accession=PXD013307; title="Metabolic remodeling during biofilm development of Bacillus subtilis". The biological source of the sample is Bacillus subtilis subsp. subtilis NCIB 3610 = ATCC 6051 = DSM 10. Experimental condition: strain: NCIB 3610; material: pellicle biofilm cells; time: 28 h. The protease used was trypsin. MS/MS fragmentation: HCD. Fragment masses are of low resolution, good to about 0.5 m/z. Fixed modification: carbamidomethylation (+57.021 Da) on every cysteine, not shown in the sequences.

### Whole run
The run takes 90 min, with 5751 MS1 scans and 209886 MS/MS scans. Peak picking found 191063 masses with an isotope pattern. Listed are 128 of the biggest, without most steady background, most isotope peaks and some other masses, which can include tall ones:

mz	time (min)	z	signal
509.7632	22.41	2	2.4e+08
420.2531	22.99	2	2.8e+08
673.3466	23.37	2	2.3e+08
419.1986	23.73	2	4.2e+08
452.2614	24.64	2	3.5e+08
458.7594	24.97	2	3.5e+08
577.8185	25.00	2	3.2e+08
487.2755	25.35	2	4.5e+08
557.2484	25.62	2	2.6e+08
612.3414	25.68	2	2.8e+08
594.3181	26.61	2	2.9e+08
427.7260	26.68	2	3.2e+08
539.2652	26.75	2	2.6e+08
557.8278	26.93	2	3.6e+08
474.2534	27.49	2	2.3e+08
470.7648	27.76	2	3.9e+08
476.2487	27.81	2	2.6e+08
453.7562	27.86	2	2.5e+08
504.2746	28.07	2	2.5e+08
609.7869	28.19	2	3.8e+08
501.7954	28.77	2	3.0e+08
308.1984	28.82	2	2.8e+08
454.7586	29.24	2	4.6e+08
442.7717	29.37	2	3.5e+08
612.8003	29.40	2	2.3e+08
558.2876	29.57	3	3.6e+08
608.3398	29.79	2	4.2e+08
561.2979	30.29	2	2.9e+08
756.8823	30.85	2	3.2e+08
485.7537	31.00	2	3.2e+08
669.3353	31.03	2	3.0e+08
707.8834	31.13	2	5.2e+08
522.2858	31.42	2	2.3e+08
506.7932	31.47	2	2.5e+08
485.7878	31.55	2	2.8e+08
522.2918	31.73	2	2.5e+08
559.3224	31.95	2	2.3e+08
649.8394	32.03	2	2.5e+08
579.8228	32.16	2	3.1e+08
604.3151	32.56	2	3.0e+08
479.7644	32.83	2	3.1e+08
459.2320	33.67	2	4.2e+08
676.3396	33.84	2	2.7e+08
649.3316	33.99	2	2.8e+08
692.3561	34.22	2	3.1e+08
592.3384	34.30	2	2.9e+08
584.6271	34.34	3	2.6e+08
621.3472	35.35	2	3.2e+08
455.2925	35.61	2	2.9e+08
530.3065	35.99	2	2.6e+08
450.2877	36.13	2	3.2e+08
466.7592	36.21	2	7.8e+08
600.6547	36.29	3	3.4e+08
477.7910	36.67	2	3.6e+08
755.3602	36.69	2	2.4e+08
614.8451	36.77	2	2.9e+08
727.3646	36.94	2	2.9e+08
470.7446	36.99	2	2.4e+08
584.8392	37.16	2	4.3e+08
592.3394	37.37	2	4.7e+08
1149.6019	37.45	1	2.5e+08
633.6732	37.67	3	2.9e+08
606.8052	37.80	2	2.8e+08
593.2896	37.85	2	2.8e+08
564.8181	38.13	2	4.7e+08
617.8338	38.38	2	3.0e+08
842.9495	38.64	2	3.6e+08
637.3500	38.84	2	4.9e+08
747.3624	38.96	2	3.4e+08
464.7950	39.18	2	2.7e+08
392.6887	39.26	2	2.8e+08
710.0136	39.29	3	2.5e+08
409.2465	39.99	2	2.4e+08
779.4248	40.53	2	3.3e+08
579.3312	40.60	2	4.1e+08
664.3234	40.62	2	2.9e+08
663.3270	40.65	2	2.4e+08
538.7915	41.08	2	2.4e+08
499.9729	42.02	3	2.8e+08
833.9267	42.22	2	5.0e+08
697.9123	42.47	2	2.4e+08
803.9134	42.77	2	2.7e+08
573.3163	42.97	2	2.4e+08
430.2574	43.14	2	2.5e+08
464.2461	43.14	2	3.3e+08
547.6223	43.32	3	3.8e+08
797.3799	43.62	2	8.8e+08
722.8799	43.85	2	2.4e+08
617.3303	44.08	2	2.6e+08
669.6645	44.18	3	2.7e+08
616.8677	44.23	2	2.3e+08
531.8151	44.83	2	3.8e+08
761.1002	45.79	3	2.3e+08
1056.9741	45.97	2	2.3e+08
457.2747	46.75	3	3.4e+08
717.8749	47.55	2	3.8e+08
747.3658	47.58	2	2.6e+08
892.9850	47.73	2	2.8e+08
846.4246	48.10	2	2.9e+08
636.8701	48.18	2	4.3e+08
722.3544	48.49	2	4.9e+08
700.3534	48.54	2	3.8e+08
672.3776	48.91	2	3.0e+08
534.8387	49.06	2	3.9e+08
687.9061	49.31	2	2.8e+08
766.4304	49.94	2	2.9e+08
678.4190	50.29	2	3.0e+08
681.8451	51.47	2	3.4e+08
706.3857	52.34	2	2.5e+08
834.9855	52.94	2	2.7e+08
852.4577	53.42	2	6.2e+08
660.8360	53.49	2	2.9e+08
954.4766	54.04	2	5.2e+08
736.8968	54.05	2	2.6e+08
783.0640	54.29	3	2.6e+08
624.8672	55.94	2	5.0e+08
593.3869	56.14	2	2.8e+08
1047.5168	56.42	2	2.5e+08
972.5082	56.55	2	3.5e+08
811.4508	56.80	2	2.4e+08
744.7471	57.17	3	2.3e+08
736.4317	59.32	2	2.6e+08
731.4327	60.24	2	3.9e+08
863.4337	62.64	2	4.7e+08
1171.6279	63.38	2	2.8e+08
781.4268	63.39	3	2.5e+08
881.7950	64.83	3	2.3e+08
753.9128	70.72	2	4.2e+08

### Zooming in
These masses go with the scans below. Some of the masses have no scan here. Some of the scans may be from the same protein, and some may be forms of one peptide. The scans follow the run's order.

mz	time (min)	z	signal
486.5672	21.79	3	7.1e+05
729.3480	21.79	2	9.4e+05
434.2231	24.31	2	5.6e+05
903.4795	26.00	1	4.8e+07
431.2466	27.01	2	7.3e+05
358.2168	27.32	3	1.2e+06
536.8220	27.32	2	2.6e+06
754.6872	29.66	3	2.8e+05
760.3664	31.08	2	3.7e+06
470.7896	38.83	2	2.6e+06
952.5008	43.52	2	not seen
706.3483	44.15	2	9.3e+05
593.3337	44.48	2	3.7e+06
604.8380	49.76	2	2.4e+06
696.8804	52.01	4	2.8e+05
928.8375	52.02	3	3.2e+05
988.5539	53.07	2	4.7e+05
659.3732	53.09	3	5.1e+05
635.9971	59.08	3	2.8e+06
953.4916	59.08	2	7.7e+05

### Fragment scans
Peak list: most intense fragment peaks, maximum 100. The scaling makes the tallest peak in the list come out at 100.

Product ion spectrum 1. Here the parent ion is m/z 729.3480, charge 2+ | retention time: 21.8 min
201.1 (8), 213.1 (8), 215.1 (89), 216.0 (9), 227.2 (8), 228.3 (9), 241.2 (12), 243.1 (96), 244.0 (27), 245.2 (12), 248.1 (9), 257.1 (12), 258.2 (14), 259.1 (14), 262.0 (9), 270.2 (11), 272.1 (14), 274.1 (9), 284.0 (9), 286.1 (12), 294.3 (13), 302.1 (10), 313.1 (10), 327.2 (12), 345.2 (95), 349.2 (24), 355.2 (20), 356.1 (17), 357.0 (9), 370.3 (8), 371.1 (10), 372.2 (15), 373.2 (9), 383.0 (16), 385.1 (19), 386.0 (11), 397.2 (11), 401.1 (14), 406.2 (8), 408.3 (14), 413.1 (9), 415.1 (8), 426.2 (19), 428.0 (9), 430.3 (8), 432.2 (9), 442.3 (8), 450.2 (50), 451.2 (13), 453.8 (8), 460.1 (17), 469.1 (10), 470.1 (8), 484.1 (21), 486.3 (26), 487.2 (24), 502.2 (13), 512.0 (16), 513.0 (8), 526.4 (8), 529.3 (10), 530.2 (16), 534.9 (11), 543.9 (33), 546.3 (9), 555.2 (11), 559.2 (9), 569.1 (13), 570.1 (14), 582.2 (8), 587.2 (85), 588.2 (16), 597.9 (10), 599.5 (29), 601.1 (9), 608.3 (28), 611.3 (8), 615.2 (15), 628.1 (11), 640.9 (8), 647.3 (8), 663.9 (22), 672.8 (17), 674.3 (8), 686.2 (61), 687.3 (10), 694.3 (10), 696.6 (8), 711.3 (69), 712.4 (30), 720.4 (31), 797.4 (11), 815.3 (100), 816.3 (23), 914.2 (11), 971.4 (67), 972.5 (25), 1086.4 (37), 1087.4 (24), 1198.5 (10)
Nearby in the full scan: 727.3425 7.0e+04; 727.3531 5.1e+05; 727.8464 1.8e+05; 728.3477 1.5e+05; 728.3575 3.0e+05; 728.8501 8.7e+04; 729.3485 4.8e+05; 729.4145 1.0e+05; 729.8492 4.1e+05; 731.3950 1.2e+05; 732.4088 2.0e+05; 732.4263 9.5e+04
Hits: {"LEEDGVEVHTSSR": "firm"}
Source protein: Dihydrolipoyl dehydrogenase (acoL, O34324)
Labelled peaks:
y2	262.0
y3	349.2
y4	450.2
y5	587.2
y6	686.2
y7	815.3
y7(2+)	408.3
y8	914.2
y9	971.4
y9(2+)	486.3
y10	1086.4
y11(2+)	608.3
b2	243.1
b3	372.2
b4-H2O	469.1
a2	215.1
b5 or y10(2+)	543.9
prec-H2O(2+)	720.4
y4 13C	451.2
y5 13C	588.2
y6 13C	687.3
y7 13C	816.3
y9 13C	972.5
y10 13C	1087.4

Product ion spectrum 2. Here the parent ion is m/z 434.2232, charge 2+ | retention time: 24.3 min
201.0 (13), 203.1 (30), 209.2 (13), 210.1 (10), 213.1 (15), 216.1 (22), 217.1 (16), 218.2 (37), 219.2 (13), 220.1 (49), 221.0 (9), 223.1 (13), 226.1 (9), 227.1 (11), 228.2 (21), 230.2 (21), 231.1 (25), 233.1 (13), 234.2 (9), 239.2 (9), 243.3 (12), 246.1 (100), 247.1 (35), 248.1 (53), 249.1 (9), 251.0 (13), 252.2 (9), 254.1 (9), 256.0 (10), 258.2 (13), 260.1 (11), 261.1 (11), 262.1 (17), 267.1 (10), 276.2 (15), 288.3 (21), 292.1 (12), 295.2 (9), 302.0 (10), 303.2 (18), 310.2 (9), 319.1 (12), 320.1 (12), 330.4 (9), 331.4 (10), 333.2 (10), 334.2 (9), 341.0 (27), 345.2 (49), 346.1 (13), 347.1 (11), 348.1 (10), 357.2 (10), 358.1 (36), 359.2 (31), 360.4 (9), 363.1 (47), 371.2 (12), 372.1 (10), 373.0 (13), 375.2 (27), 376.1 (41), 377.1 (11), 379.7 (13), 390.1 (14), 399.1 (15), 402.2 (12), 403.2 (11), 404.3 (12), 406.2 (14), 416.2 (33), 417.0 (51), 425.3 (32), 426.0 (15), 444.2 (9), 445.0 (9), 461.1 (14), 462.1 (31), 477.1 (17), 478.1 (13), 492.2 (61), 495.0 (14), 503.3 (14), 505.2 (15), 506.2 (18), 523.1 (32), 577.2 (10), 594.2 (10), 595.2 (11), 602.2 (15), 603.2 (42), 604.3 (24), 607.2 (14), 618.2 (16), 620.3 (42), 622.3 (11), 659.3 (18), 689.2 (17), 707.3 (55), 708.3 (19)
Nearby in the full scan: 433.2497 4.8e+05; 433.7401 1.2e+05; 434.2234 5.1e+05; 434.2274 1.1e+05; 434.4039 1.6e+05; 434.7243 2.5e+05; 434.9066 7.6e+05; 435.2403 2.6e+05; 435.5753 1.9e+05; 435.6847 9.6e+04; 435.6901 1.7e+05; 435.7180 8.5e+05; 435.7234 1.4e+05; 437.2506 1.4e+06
Hits: {"CSQFVVK": "firm"}
Source protein: Uncharacterized protein YtfP (ytfP, Q795R8)
Labelled peaks:
y2	246.1
y3	345.2
y4	492.2
y5	620.3
y6	707.3
b2	248.1
b3	376.1
b4	523.1
b5	622.3
b3-H2O	358.1
a2	220.1
prec-H2O(2+)	425.3
b3 13C	377.1
y6 13C	708.3

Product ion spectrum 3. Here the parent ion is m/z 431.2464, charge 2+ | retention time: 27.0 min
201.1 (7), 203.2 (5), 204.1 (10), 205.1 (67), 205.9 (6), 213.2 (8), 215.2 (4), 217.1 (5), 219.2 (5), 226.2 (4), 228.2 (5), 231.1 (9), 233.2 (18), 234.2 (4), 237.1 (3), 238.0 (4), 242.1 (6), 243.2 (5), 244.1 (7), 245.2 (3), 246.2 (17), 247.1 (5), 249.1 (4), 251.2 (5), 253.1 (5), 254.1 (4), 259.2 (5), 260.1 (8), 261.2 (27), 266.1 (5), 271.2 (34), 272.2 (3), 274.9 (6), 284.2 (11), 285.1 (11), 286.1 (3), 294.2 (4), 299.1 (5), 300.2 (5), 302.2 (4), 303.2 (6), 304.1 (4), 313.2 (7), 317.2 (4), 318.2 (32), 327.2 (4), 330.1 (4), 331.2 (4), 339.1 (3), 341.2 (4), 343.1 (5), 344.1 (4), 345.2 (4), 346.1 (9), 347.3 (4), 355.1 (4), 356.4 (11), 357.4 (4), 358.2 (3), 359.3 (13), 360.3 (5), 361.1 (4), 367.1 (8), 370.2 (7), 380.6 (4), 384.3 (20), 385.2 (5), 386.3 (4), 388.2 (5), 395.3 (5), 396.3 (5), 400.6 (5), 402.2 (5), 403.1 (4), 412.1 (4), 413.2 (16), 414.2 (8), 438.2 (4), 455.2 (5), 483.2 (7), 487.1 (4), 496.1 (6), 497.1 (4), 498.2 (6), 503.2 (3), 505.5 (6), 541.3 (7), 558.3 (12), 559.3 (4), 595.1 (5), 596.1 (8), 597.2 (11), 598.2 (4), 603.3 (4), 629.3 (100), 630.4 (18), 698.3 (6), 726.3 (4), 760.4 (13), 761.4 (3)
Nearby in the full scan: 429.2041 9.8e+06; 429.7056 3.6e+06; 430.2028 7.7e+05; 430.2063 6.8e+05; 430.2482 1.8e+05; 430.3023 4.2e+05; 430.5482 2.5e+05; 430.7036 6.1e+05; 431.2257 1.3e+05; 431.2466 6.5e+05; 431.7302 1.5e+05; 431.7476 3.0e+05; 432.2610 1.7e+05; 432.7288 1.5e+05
Hits: {"TMAQALVK": "good"}
Source protein: General stress protein 39 (ydaD, P80873)
Labelled peaks:
y2	246.2
y3	359.3
y5	558.3
y6	629.3
y7	760.4
b2	233.2
b5	503.2
b2-H2O	215.2
a2	205.1
y5 13C	559.3
y6 13C	630.4
y7 13C	761.4

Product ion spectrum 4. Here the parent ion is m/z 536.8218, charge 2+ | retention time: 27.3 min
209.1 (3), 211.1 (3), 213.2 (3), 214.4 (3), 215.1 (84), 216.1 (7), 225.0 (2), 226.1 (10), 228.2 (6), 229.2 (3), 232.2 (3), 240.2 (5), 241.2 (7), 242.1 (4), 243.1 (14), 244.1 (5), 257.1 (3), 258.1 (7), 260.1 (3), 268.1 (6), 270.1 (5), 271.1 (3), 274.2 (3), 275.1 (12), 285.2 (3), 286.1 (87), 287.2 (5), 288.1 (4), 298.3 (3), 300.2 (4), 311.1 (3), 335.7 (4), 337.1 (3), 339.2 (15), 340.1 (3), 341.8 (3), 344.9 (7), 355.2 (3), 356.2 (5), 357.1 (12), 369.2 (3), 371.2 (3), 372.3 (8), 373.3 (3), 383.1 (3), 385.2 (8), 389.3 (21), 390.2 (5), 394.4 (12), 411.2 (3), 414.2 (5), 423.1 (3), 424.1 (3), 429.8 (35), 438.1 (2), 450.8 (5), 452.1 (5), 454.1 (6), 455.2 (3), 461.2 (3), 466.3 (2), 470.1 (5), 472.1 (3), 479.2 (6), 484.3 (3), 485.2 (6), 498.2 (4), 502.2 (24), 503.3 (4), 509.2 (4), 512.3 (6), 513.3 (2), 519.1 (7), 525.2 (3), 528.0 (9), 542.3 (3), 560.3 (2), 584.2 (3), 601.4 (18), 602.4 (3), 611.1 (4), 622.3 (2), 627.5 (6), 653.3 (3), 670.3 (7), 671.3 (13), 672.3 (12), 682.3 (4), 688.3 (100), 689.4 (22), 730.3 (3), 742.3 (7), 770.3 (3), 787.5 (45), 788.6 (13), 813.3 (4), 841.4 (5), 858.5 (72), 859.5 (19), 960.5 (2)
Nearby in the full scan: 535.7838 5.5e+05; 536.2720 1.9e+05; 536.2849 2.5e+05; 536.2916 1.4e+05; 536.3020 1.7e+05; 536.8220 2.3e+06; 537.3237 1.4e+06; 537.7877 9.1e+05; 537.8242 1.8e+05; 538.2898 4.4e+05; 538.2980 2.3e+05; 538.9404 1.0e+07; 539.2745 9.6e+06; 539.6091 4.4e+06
Hits: {"DVAVSVLNKK": "firm"}
Source protein: Uncharacterized protein YtfP (ytfP, Q795R8)
Labelled peaks:
y2	275.1
y3	389.3
y4	502.2
y5	601.4
y6	688.3
y7	787.5
y7(2+)	394.4
y8	858.5
y8(2+)	429.8
b2	215.1
b3	286.1
b4	385.2
y2-H2O	257.1
y3-H2O	371.2
y3-NH3	372.3
y4-H2O	484.3
b3-H2O	268.1
a4	357.1
prec-H2O(2+)	528.0
y3-NH3 13C	373.3
y3 13C	390.2
y4 13C	503.3
y5 13C	602.4
y6 13C	689.4
y7 13C	788.6
y8 13C	859.5

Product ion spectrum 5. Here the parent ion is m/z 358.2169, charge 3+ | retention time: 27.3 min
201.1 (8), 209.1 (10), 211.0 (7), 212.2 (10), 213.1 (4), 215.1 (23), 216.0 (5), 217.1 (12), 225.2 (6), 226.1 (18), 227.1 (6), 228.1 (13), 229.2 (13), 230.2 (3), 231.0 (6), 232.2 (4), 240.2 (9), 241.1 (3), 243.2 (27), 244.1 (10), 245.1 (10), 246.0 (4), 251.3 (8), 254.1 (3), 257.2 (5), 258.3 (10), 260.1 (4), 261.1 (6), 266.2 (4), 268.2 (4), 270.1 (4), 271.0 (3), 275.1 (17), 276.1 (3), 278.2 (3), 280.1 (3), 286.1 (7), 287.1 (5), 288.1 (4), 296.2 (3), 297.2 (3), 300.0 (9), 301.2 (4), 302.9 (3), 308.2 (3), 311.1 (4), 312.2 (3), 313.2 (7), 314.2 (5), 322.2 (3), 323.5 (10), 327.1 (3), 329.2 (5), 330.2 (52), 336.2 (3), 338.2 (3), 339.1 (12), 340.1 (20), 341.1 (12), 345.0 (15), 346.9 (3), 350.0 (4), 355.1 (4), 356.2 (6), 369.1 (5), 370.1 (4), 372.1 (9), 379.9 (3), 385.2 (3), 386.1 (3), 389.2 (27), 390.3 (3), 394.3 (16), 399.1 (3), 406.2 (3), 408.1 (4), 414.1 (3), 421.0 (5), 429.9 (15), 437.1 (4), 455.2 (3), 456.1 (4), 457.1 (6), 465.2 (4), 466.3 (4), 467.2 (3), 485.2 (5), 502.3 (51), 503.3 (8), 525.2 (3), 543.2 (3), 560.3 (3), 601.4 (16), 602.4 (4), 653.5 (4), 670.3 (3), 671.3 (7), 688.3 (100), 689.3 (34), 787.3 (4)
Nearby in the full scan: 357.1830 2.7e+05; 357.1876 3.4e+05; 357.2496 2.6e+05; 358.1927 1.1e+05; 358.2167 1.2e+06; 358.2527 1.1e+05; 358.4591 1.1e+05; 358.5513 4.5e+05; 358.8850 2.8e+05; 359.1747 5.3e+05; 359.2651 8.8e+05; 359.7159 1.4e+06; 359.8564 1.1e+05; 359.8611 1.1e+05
The same neutral mass as scan 4, in a different charge state and at about the same time. The peaks in common include that scan's b4, y2, y3, y4, y5, y6, y7(2+) and y8(2+).
Hits: {"DVAVSVLNKK": "firm"}
Source protein: Uncharacterized protein YtfP (ytfP, Q795R8)
Labelled peaks:
y2	275.1
y3	389.2
y4	502.3
y5	601.4
y6	688.3
y6(2+)	345.0
y7(2+)	394.3
y8(2+)	429.9
b2	215.1
b4	385.2
y3-NH3	372.1
y3 13C	390.3
y4 13C	503.3
y5 13C	602.4
y6 13C	689.3

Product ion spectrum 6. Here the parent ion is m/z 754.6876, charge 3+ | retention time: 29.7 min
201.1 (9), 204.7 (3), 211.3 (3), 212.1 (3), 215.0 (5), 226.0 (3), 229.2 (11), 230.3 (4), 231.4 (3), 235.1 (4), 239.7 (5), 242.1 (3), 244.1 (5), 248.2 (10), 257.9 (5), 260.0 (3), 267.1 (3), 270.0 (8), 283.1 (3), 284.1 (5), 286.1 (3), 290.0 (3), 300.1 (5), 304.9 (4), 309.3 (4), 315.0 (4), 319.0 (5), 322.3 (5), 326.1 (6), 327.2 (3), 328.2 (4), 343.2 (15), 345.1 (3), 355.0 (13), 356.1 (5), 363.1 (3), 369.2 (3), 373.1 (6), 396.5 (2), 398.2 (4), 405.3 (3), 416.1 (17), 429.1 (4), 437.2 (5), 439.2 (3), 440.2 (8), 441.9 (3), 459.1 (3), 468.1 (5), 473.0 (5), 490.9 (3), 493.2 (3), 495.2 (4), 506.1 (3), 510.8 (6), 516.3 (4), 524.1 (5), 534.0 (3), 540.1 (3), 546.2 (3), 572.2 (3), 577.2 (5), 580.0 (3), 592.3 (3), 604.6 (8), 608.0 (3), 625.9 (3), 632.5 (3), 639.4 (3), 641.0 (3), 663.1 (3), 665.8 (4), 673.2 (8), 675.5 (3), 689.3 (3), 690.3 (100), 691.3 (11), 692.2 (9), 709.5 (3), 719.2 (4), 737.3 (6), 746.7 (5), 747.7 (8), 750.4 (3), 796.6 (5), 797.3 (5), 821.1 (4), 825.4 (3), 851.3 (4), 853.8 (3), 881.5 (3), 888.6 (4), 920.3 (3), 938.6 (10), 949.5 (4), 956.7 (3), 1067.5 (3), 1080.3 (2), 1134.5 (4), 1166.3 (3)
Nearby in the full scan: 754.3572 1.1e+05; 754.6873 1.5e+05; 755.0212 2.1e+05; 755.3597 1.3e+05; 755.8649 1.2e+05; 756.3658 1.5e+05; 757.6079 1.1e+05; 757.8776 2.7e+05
Hits: {"EGADIAIVYKDEHEDAEETK": "good"}
Source protein: General stress protein 39 (ydaD, P80873)
Labelled peaks:
y2	248.2
y5	577.2
b4	373.1
b4-H2O	355.0

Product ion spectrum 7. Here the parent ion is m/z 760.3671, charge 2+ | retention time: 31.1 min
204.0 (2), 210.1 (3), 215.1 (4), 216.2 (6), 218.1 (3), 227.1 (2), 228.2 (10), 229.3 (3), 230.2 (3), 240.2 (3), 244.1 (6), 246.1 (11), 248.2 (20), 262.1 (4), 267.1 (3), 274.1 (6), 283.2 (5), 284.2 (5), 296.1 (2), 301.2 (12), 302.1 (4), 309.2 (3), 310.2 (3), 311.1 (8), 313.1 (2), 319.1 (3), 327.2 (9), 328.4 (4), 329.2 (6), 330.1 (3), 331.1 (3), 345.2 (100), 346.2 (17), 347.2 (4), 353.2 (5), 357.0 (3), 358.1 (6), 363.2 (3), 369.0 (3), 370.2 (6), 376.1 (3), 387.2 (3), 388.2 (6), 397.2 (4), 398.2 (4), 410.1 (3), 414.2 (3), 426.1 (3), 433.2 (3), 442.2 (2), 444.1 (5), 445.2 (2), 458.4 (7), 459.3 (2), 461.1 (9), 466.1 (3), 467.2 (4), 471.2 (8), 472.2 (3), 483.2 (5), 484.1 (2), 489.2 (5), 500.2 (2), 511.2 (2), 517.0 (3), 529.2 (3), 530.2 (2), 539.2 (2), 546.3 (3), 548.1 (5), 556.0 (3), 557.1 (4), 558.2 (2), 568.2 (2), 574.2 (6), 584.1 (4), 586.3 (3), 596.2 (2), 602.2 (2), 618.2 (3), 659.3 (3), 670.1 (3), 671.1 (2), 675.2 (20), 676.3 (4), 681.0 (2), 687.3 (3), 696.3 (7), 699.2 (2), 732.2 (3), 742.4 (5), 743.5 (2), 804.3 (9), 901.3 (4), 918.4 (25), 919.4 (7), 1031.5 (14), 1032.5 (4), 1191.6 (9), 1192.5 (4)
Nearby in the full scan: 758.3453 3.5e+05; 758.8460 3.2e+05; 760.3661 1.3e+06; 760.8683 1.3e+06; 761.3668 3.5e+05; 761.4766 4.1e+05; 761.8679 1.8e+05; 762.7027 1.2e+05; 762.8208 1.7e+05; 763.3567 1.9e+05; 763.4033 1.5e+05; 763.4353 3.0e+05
Hits: {"LGGTCLNEGCIPTK": "firm"}
Source protein: Dihydrolipoyl dehydrogenase (acoL, O34324)
Labelled peaks:
y2	248.2
y3	345.2
y4	458.4
y6	675.2
y7	804.3
y8	918.4
y9	1031.5
y10	1191.6
b3	228.2
b4	329.2
b5	489.2
b6	602.2
y3-H2O	327.2
b3-H2O	210.1
b4-H2O	311.1
b5-H2O	471.2
a4	301.2
a5	461.1
y4 13C	459.3
b5-H2O 13C	472.2
y6 13C	676.3
y8 13C	919.4
y9 13C	1032.5
y10 13C	1192.5

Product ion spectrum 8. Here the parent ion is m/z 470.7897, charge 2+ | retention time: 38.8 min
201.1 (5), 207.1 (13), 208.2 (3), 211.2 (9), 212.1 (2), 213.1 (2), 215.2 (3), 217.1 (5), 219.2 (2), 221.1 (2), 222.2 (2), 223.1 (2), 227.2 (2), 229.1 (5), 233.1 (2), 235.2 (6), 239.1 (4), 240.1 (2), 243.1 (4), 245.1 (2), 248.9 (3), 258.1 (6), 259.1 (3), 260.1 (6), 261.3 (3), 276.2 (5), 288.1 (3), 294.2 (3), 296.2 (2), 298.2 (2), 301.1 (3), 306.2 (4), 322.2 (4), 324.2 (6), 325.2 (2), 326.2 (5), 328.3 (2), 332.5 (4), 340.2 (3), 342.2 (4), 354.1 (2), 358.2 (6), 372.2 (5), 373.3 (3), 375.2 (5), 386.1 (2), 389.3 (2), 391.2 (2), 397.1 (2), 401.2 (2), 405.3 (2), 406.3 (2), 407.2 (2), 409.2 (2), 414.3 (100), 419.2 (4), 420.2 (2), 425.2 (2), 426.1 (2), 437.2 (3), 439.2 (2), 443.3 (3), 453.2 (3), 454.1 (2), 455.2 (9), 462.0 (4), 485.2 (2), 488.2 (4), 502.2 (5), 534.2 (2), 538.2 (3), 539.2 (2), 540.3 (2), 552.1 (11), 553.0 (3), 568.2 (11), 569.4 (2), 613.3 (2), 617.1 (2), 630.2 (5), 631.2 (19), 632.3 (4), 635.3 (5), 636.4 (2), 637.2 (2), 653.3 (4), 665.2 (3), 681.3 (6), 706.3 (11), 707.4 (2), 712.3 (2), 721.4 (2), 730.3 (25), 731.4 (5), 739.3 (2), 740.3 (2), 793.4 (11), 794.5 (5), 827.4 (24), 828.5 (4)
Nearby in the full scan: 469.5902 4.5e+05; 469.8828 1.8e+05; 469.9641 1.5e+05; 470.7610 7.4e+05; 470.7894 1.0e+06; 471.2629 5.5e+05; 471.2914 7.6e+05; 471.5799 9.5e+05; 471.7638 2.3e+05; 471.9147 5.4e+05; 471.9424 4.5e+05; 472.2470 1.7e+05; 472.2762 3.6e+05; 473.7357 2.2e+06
Hits: {"LPVEEIIK": "firm"}
Source protein: Uncharacterized protein YtfP (ytfP, Q795R8)
Labelled peaks:
y2	260.1
y3	373.3
y4	502.2
y5	631.2
y6	730.3
y7	827.4
y7(2+)	414.3
b2	211.2
b5	568.2
b6	681.3
y5-H2O	613.3
y6-H2O	712.3
y5 13C	632.3
y6 13C	731.4
y7 13C	828.5

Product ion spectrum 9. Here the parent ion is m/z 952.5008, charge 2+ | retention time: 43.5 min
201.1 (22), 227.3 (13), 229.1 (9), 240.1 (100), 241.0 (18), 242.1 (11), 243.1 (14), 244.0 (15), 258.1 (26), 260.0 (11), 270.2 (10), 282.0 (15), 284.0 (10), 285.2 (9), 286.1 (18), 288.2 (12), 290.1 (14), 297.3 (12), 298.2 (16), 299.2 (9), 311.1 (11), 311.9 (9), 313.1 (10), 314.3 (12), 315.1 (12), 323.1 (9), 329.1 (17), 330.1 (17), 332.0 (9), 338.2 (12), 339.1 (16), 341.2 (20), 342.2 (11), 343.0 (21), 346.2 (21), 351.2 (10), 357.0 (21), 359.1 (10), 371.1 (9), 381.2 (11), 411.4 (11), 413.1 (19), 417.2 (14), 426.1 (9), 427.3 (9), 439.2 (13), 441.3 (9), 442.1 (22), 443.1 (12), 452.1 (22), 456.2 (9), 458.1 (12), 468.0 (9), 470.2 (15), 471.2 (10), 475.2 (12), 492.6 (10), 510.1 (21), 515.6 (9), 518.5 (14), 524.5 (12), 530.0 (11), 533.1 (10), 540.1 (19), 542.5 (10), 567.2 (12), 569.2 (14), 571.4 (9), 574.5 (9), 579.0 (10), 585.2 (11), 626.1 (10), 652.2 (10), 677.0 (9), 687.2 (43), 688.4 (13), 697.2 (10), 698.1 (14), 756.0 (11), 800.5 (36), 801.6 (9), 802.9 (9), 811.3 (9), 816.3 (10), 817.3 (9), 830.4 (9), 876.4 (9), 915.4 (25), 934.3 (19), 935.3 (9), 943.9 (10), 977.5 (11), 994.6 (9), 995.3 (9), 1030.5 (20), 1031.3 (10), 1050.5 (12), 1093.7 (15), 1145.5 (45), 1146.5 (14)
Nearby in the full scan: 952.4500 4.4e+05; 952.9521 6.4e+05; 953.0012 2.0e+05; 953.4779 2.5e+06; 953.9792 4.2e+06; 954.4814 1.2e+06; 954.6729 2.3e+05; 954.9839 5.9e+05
Hits: {"ELGGLDILVNNAGEQHPK": "good"}
Source protein: General stress protein 39 (ydaD, P80873)
Labelled peaks:
y2	244.0
y3	381.2
y9	994.6
y10	1093.7
b2	243.1
b4	357.0
b5	470.2
b6	585.2
b8	811.3
b4-H2O	339.1
a4	329.1

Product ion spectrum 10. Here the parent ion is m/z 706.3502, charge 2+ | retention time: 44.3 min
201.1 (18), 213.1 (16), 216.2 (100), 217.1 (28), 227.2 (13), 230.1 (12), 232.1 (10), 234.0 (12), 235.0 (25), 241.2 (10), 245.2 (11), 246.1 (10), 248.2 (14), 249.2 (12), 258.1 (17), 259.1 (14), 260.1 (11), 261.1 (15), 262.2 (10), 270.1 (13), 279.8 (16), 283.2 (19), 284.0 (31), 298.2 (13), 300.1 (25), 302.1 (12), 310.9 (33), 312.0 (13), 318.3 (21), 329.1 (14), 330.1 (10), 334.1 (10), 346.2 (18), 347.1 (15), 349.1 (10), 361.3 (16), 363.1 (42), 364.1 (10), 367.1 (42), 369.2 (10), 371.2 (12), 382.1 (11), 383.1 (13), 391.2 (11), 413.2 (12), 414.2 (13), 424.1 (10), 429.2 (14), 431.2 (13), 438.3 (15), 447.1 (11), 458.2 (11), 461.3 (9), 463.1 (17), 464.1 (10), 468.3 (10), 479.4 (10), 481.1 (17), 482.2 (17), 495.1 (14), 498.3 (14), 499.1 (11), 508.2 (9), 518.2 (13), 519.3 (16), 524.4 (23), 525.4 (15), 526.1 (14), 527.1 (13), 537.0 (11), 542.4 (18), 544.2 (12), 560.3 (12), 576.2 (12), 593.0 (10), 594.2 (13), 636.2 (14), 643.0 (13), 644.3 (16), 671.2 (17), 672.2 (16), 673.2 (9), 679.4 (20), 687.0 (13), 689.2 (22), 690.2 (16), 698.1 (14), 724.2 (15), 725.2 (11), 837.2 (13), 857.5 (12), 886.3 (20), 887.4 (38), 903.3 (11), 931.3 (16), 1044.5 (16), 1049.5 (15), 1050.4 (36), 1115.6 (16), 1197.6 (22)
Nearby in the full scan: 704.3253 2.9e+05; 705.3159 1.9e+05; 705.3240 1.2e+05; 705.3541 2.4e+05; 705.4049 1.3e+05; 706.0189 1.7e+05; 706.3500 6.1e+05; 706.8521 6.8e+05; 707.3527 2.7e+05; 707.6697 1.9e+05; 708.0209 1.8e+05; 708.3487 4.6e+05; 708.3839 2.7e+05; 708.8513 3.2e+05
Hits: {"TNFYSQFYLTK": "firm"}
Source protein: General stress protein 39 (ydaD, P80873)
Labelled peaks:
y2	248.2
y3	361.3
y4	524.4
y5	671.2
y7	886.3
y8	1049.5
b2	216.2
b3	363.1
b3-NH3	346.2
b4-H2O	508.2
b6-NH3	724.2
b3 13C	364.1

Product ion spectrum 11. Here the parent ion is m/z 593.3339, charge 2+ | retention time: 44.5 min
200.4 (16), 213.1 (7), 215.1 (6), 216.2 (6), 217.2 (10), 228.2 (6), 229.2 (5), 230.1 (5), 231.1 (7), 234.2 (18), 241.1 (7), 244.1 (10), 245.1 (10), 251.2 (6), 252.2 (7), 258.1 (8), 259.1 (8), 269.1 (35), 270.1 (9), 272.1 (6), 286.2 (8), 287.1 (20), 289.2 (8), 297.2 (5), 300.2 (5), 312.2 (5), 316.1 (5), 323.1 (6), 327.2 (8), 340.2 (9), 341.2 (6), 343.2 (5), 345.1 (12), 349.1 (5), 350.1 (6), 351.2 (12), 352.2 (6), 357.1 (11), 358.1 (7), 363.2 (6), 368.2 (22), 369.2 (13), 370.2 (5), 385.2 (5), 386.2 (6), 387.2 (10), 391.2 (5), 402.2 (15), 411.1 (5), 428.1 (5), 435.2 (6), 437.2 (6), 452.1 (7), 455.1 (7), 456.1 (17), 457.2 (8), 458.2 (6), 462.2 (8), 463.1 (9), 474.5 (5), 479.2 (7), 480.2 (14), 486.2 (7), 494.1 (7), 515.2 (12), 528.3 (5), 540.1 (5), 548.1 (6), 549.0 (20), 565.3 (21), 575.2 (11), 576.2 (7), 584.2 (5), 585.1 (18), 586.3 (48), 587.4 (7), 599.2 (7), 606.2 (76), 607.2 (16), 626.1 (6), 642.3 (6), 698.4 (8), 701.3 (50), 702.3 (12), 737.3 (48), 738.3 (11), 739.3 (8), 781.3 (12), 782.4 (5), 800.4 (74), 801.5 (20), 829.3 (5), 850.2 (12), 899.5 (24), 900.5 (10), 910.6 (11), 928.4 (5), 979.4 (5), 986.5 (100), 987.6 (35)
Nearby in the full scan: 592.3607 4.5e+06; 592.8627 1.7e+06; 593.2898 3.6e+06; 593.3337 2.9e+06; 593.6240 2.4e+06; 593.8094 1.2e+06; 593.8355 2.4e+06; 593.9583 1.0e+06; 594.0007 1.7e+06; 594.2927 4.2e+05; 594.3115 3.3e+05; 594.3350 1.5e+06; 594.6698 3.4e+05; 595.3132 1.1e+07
Hits: {"AQSVVDALLNR": "firm"}
Source protein: Uncharacterized protein YtfP (ytfP, Q795R8)
Labelled peaks:
y2	289.2
y3	402.2
y4	515.2
y5	586.3
y6	701.3
y6(2+)	351.2
y7	800.4
y8	899.5
y9	986.5
b3	287.1
b4	386.2
y2-NH3	272.1
y3-NH3	385.2
b3-H2O	269.1
b4-H2O	368.2
y5 13C	587.4
y6 13C	702.3
y7 13C	801.5
y8 13C	900.5
y9 13C	987.6

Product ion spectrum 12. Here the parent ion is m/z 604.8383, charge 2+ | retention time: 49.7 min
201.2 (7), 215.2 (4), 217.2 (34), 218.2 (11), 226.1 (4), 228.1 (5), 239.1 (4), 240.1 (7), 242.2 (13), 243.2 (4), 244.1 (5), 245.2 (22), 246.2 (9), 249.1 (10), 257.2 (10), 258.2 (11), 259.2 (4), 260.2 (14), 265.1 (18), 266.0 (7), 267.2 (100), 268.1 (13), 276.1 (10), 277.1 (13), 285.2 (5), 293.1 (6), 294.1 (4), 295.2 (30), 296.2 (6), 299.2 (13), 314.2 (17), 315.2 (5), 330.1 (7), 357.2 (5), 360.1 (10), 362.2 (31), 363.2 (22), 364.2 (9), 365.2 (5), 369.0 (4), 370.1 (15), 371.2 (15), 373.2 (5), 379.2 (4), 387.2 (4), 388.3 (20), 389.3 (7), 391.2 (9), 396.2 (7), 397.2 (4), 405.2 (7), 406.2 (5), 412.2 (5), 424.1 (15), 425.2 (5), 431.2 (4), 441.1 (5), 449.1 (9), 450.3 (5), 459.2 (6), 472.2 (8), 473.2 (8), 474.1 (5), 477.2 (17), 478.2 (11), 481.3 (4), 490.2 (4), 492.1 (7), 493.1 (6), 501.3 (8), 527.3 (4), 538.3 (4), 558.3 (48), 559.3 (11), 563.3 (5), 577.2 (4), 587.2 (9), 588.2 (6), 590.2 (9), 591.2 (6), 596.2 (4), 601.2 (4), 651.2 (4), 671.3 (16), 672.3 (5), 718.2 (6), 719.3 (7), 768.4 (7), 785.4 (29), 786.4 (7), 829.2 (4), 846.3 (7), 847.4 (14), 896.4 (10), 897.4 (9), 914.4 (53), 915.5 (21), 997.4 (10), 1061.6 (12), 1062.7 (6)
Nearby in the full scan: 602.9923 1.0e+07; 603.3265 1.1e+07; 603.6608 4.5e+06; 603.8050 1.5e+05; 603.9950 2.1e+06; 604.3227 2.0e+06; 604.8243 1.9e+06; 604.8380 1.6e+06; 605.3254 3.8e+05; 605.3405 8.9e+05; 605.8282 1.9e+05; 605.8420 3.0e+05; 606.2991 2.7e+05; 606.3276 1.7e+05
Hits: {"FFENLGIQLK": "firm"}
Source protein: Uncharacterized protein YtfP (ytfP, Q795R8)
Labelled peaks:
y2	260.2
y3	388.3
y4	501.3
y5	558.3
y6	671.3
y7	785.4
y8	914.4
y9	1061.6
b2	295.2
b3	424.1
b4	538.3
b5	651.2
y2-H2O	242.2
y3-H2O	370.1
y3-NH3	371.2
y7-NH3	768.4
y8-H2O	896.4
b2-H2O	277.1
a2	267.2
a3	396.2
y3 13C	389.3
b3 13C	425.2
y5 13C	559.3
y6 13C	672.3
y7 13C	786.4
y8 13C	915.5

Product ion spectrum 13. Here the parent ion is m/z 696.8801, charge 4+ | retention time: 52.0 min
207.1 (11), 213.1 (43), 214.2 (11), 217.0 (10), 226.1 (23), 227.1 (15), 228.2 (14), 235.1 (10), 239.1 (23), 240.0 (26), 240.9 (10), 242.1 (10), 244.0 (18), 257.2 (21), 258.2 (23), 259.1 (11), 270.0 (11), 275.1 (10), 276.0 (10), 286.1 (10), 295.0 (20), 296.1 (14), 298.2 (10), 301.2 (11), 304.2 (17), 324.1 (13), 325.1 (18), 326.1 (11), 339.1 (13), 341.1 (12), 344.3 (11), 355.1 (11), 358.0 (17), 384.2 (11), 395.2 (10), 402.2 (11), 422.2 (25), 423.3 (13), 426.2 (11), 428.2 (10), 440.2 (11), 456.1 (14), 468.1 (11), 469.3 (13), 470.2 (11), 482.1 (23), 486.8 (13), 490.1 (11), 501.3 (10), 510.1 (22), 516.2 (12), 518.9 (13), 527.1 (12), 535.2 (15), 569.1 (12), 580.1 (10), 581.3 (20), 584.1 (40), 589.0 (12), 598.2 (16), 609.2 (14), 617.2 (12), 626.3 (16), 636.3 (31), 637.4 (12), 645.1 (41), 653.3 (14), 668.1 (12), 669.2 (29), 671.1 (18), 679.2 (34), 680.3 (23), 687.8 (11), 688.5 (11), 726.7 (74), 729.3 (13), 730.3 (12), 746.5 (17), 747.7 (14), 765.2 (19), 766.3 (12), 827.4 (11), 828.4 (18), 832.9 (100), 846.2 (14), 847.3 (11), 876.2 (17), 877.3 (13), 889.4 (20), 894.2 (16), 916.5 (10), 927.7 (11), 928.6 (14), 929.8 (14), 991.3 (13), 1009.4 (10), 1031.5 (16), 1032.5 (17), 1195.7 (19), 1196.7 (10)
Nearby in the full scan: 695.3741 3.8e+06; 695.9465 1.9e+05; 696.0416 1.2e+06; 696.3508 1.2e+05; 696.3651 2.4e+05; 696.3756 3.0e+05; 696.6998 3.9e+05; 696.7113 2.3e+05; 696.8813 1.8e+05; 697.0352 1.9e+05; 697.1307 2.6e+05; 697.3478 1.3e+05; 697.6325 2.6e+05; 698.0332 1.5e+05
Hits: {"KQPQVPIRIDLYPDINEETLFQK": "firm"}
Source protein: Uncharacterized protein YtfP (ytfP, Q795R8)
Labelled peaks:
y2	275.1
y3	422.2
y4	535.2
y5	636.3
y6	765.2
y7	894.2
b4	482.1
b5	581.3
b11(2+)	645.1
b12(2+)	726.7
b14(2+)	832.9
b2-H2O	239.1
b2 or y2-H2O	257.2
y5 13C	637.4
y6 13C	766.3

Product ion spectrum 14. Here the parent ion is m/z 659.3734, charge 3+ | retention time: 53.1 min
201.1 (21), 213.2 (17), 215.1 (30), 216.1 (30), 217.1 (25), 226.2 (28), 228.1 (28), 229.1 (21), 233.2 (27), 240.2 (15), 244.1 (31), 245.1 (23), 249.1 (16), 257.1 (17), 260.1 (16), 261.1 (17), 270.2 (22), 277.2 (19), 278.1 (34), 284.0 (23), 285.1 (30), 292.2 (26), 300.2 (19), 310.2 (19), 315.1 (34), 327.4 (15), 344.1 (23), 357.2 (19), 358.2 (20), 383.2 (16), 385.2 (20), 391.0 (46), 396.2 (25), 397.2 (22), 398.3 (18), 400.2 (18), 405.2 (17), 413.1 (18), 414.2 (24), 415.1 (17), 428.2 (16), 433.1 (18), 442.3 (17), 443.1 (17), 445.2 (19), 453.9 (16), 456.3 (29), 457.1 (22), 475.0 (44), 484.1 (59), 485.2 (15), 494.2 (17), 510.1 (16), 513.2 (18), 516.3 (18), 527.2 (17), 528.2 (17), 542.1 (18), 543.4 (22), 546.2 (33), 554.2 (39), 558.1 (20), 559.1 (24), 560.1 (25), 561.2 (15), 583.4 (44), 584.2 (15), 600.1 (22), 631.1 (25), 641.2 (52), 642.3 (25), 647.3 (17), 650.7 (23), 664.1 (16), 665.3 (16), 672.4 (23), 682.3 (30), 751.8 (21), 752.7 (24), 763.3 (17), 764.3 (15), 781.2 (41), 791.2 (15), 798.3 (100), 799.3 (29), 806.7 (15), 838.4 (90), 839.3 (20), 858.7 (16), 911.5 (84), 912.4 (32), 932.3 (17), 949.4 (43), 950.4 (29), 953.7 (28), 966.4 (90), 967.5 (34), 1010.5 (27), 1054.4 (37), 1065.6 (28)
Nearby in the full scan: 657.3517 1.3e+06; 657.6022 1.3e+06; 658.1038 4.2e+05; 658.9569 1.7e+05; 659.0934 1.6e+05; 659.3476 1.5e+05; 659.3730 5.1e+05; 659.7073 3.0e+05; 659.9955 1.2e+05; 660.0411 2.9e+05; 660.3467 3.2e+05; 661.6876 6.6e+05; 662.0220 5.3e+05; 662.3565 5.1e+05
Hits: {"KQQVVSQLVQGVQYLMK": "firm"}
Source protein: Dihydrolipoyl dehydrogenase (acoL, O34324)
Labelled peaks:
y2	278.1
y4	554.2
y5	682.3
y7	838.4
y8	966.4
y9	1065.6
b2	257.1
b3	385.2
b5	583.4
b5(2+)	292.2
b7	798.3
b8	911.5
b9	1010.5
y2-H2O	260.1
y2-NH3	261.1
y6-H2O	763.3
a3	357.2
b8(2+) or a4	456.3
b5 13C	584.2
b7 13C	799.3
y7 13C	839.3
b8 13C	912.4
y8 13C	967.5

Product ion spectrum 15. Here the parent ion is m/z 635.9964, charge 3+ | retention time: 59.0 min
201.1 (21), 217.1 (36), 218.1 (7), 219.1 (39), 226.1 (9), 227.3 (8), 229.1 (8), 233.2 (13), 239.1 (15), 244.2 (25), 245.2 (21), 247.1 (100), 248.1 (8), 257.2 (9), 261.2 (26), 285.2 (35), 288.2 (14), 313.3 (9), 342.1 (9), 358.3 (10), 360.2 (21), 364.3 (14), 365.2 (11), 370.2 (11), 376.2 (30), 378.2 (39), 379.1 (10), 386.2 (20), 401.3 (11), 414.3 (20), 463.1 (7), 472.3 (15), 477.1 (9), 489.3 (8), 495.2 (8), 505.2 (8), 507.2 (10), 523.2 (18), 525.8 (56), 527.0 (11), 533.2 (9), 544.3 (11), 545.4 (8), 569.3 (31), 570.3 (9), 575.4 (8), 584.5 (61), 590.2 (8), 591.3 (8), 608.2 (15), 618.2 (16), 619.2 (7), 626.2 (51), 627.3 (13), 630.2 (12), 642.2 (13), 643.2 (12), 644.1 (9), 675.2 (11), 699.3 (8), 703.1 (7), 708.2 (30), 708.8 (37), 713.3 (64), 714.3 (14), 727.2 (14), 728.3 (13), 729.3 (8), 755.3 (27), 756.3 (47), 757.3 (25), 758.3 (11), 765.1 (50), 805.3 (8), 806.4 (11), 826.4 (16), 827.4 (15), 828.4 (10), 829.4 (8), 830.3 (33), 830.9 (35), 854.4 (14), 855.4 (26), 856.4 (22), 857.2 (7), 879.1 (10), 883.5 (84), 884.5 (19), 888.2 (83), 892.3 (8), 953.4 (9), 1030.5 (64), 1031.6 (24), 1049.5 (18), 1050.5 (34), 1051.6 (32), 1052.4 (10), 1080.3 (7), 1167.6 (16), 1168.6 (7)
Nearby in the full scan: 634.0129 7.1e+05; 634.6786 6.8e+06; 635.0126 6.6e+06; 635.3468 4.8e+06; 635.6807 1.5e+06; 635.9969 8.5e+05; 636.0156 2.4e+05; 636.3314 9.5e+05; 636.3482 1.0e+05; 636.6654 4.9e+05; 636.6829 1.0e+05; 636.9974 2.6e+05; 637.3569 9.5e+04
Hits: {"MDMLFTHFGLSGPAILR": "firm"}
Source protein: Uncharacterized protein YtfP (ytfP, Q795R8)
Labelled peaks:
y2	288.2
y3	401.3
y4	472.3
y5	569.3
y5(2+)	285.2
y6	626.2
y7	713.3
y8	826.4
y9	883.5
y10	1030.5
y11	1167.6
y11(2+)	584.5
y14(2+)	765.1
y15(2+)	830.9
y16(2+)	888.2
b2	247.1
b3	378.2
b9	1080.3
y11-H2O(2+)	575.4
y13-H2O(2+)	699.3
b2-H2O	229.1
a2	219.1
a4	463.1
y13(2+) or b13-H2O(2+)	708.8
prec-H2O(3+)	630.2
b3 13C	379.1
y5 13C	570.3
y6 13C	627.3
y7 13C	714.3
y9 13C	884.5
y10 13C	1031.6
y11 13C	1168.6

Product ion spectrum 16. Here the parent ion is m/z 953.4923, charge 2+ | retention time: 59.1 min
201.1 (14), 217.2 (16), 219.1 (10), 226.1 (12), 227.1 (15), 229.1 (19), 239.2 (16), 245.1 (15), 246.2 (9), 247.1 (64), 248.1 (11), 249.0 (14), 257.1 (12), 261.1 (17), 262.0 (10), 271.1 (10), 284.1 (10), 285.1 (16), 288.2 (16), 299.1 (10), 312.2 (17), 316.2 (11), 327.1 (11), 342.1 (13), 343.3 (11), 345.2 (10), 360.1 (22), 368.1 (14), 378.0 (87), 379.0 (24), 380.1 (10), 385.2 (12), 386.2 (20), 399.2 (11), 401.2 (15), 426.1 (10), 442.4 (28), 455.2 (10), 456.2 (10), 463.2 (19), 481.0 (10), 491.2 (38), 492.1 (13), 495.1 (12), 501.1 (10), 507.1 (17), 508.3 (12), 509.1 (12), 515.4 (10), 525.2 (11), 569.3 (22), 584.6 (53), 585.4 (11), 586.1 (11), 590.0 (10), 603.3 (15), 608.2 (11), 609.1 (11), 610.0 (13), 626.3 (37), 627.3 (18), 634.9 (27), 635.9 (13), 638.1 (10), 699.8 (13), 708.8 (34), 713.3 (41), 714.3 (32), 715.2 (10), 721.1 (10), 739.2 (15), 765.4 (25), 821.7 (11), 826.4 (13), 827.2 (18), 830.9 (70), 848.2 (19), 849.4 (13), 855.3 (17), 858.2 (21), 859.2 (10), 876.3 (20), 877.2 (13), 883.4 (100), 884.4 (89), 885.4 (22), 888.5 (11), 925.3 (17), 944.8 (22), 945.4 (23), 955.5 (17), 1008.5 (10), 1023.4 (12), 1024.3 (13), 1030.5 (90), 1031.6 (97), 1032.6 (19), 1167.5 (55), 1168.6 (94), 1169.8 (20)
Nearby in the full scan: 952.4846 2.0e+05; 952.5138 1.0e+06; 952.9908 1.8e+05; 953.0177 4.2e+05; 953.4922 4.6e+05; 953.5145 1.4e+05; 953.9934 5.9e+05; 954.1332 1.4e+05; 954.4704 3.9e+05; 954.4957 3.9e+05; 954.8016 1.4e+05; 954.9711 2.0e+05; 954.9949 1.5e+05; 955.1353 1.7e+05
Same neutral mass as scan 15, at another charge and at about the same time. Recurring here: that scan's y6, y7, y8, y9, y10, y11, y11(2+) and y15(2+).
Hits: {"MDMLFTHFGLSGPAILR": "firm"}
Source protein: Uncharacterized protein YtfP (ytfP, Q795R8)
Labelled peaks:
y2	288.2
y3	401.2
y5	569.3
y6	626.3
y7	713.3
y8	826.4
y9	883.4
y9(2+)	442.4
y10	1030.5
y11	1167.5
y11(2+)	584.6
y12(2+)	634.9
y15(2+)	830.9
b2	247.1
b3	378.0
b4	491.2
b5	638.1
b6	739.2
b7	876.3
b8	1023.4
y2-NH3	271.1
b2-H2O	229.1
b3-H2O	360.1
b6-H2O	721.1
b7-H2O	858.2
a2	219.1
a4	463.2
y13(2+) or b13-H2O(2+)	708.8
b3 13C	379.0
b4 13C	492.1
y6 13C	627.3
b7-H2O 13C	859.2
b7 13C	877.2

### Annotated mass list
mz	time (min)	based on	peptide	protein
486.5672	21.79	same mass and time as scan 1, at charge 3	LEEDGVEVHTSSR	acoL
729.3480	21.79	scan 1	LEEDGVEVHTSSR	acoL
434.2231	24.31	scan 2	CSQFVVK	ytfP
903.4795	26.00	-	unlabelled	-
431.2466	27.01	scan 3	TMAQALVK	ydaD
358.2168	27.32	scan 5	DVAVSVLNKK	ytfP
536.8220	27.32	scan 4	DVAVSVLNKK	ytfP
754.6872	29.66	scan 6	EGADIAIVYKDEHEDAEETK	ydaD
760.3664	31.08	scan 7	LGGTCLNEGCIPTK	acoL
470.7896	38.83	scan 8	LPVEEIIK	ytfP
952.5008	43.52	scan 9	ELGGLDILVNNAGEQHPK	ydaD
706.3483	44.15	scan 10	TNFYSQFYLTK	ydaD
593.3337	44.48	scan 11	AQSVVDALLNR	ytfP
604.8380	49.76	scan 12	FFENLGIQLK	ytfP
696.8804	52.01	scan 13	KQPQVPIRIDLYPDINEETLFQK	ytfP
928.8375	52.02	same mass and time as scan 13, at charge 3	KQPQVPIRIDLYPDINEETLFQK	ytfP
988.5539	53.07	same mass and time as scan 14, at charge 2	KQQVVSQLVQGVQYLMK	acoL
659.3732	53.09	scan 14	KQQVVSQLVQGVQYLMK	acoL
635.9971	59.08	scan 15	MDMLFTHFGLSGPAILR	ytfP
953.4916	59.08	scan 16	MDMLFTHFGLSGPAILR	ytfP

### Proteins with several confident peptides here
- Scans 1, 7 and 14: 3 peptides of Dihydrolipoyl dehydrogenase (acoL, O34324). These scans cover residues 34-47, 85-101 and 221-233 of its 458 residues.
- Scans 2, 4, 5, 8, 11, 12, 13, 15 and 16: 7 peptides of Uncharacterized protein YtfP (ytfP, Q795R8). These scans cover residues 56-63, 87-96, 110-120, 218-227, 236-259 and 263-285 of its 420 residues.
- Scans 3, 6, 9 and 10: 4 peptides of General stress protein 39 (ydaD, P80873). These scans cover residues 65-84, 117-134, 151-161 and 204-211 of its 286 residues.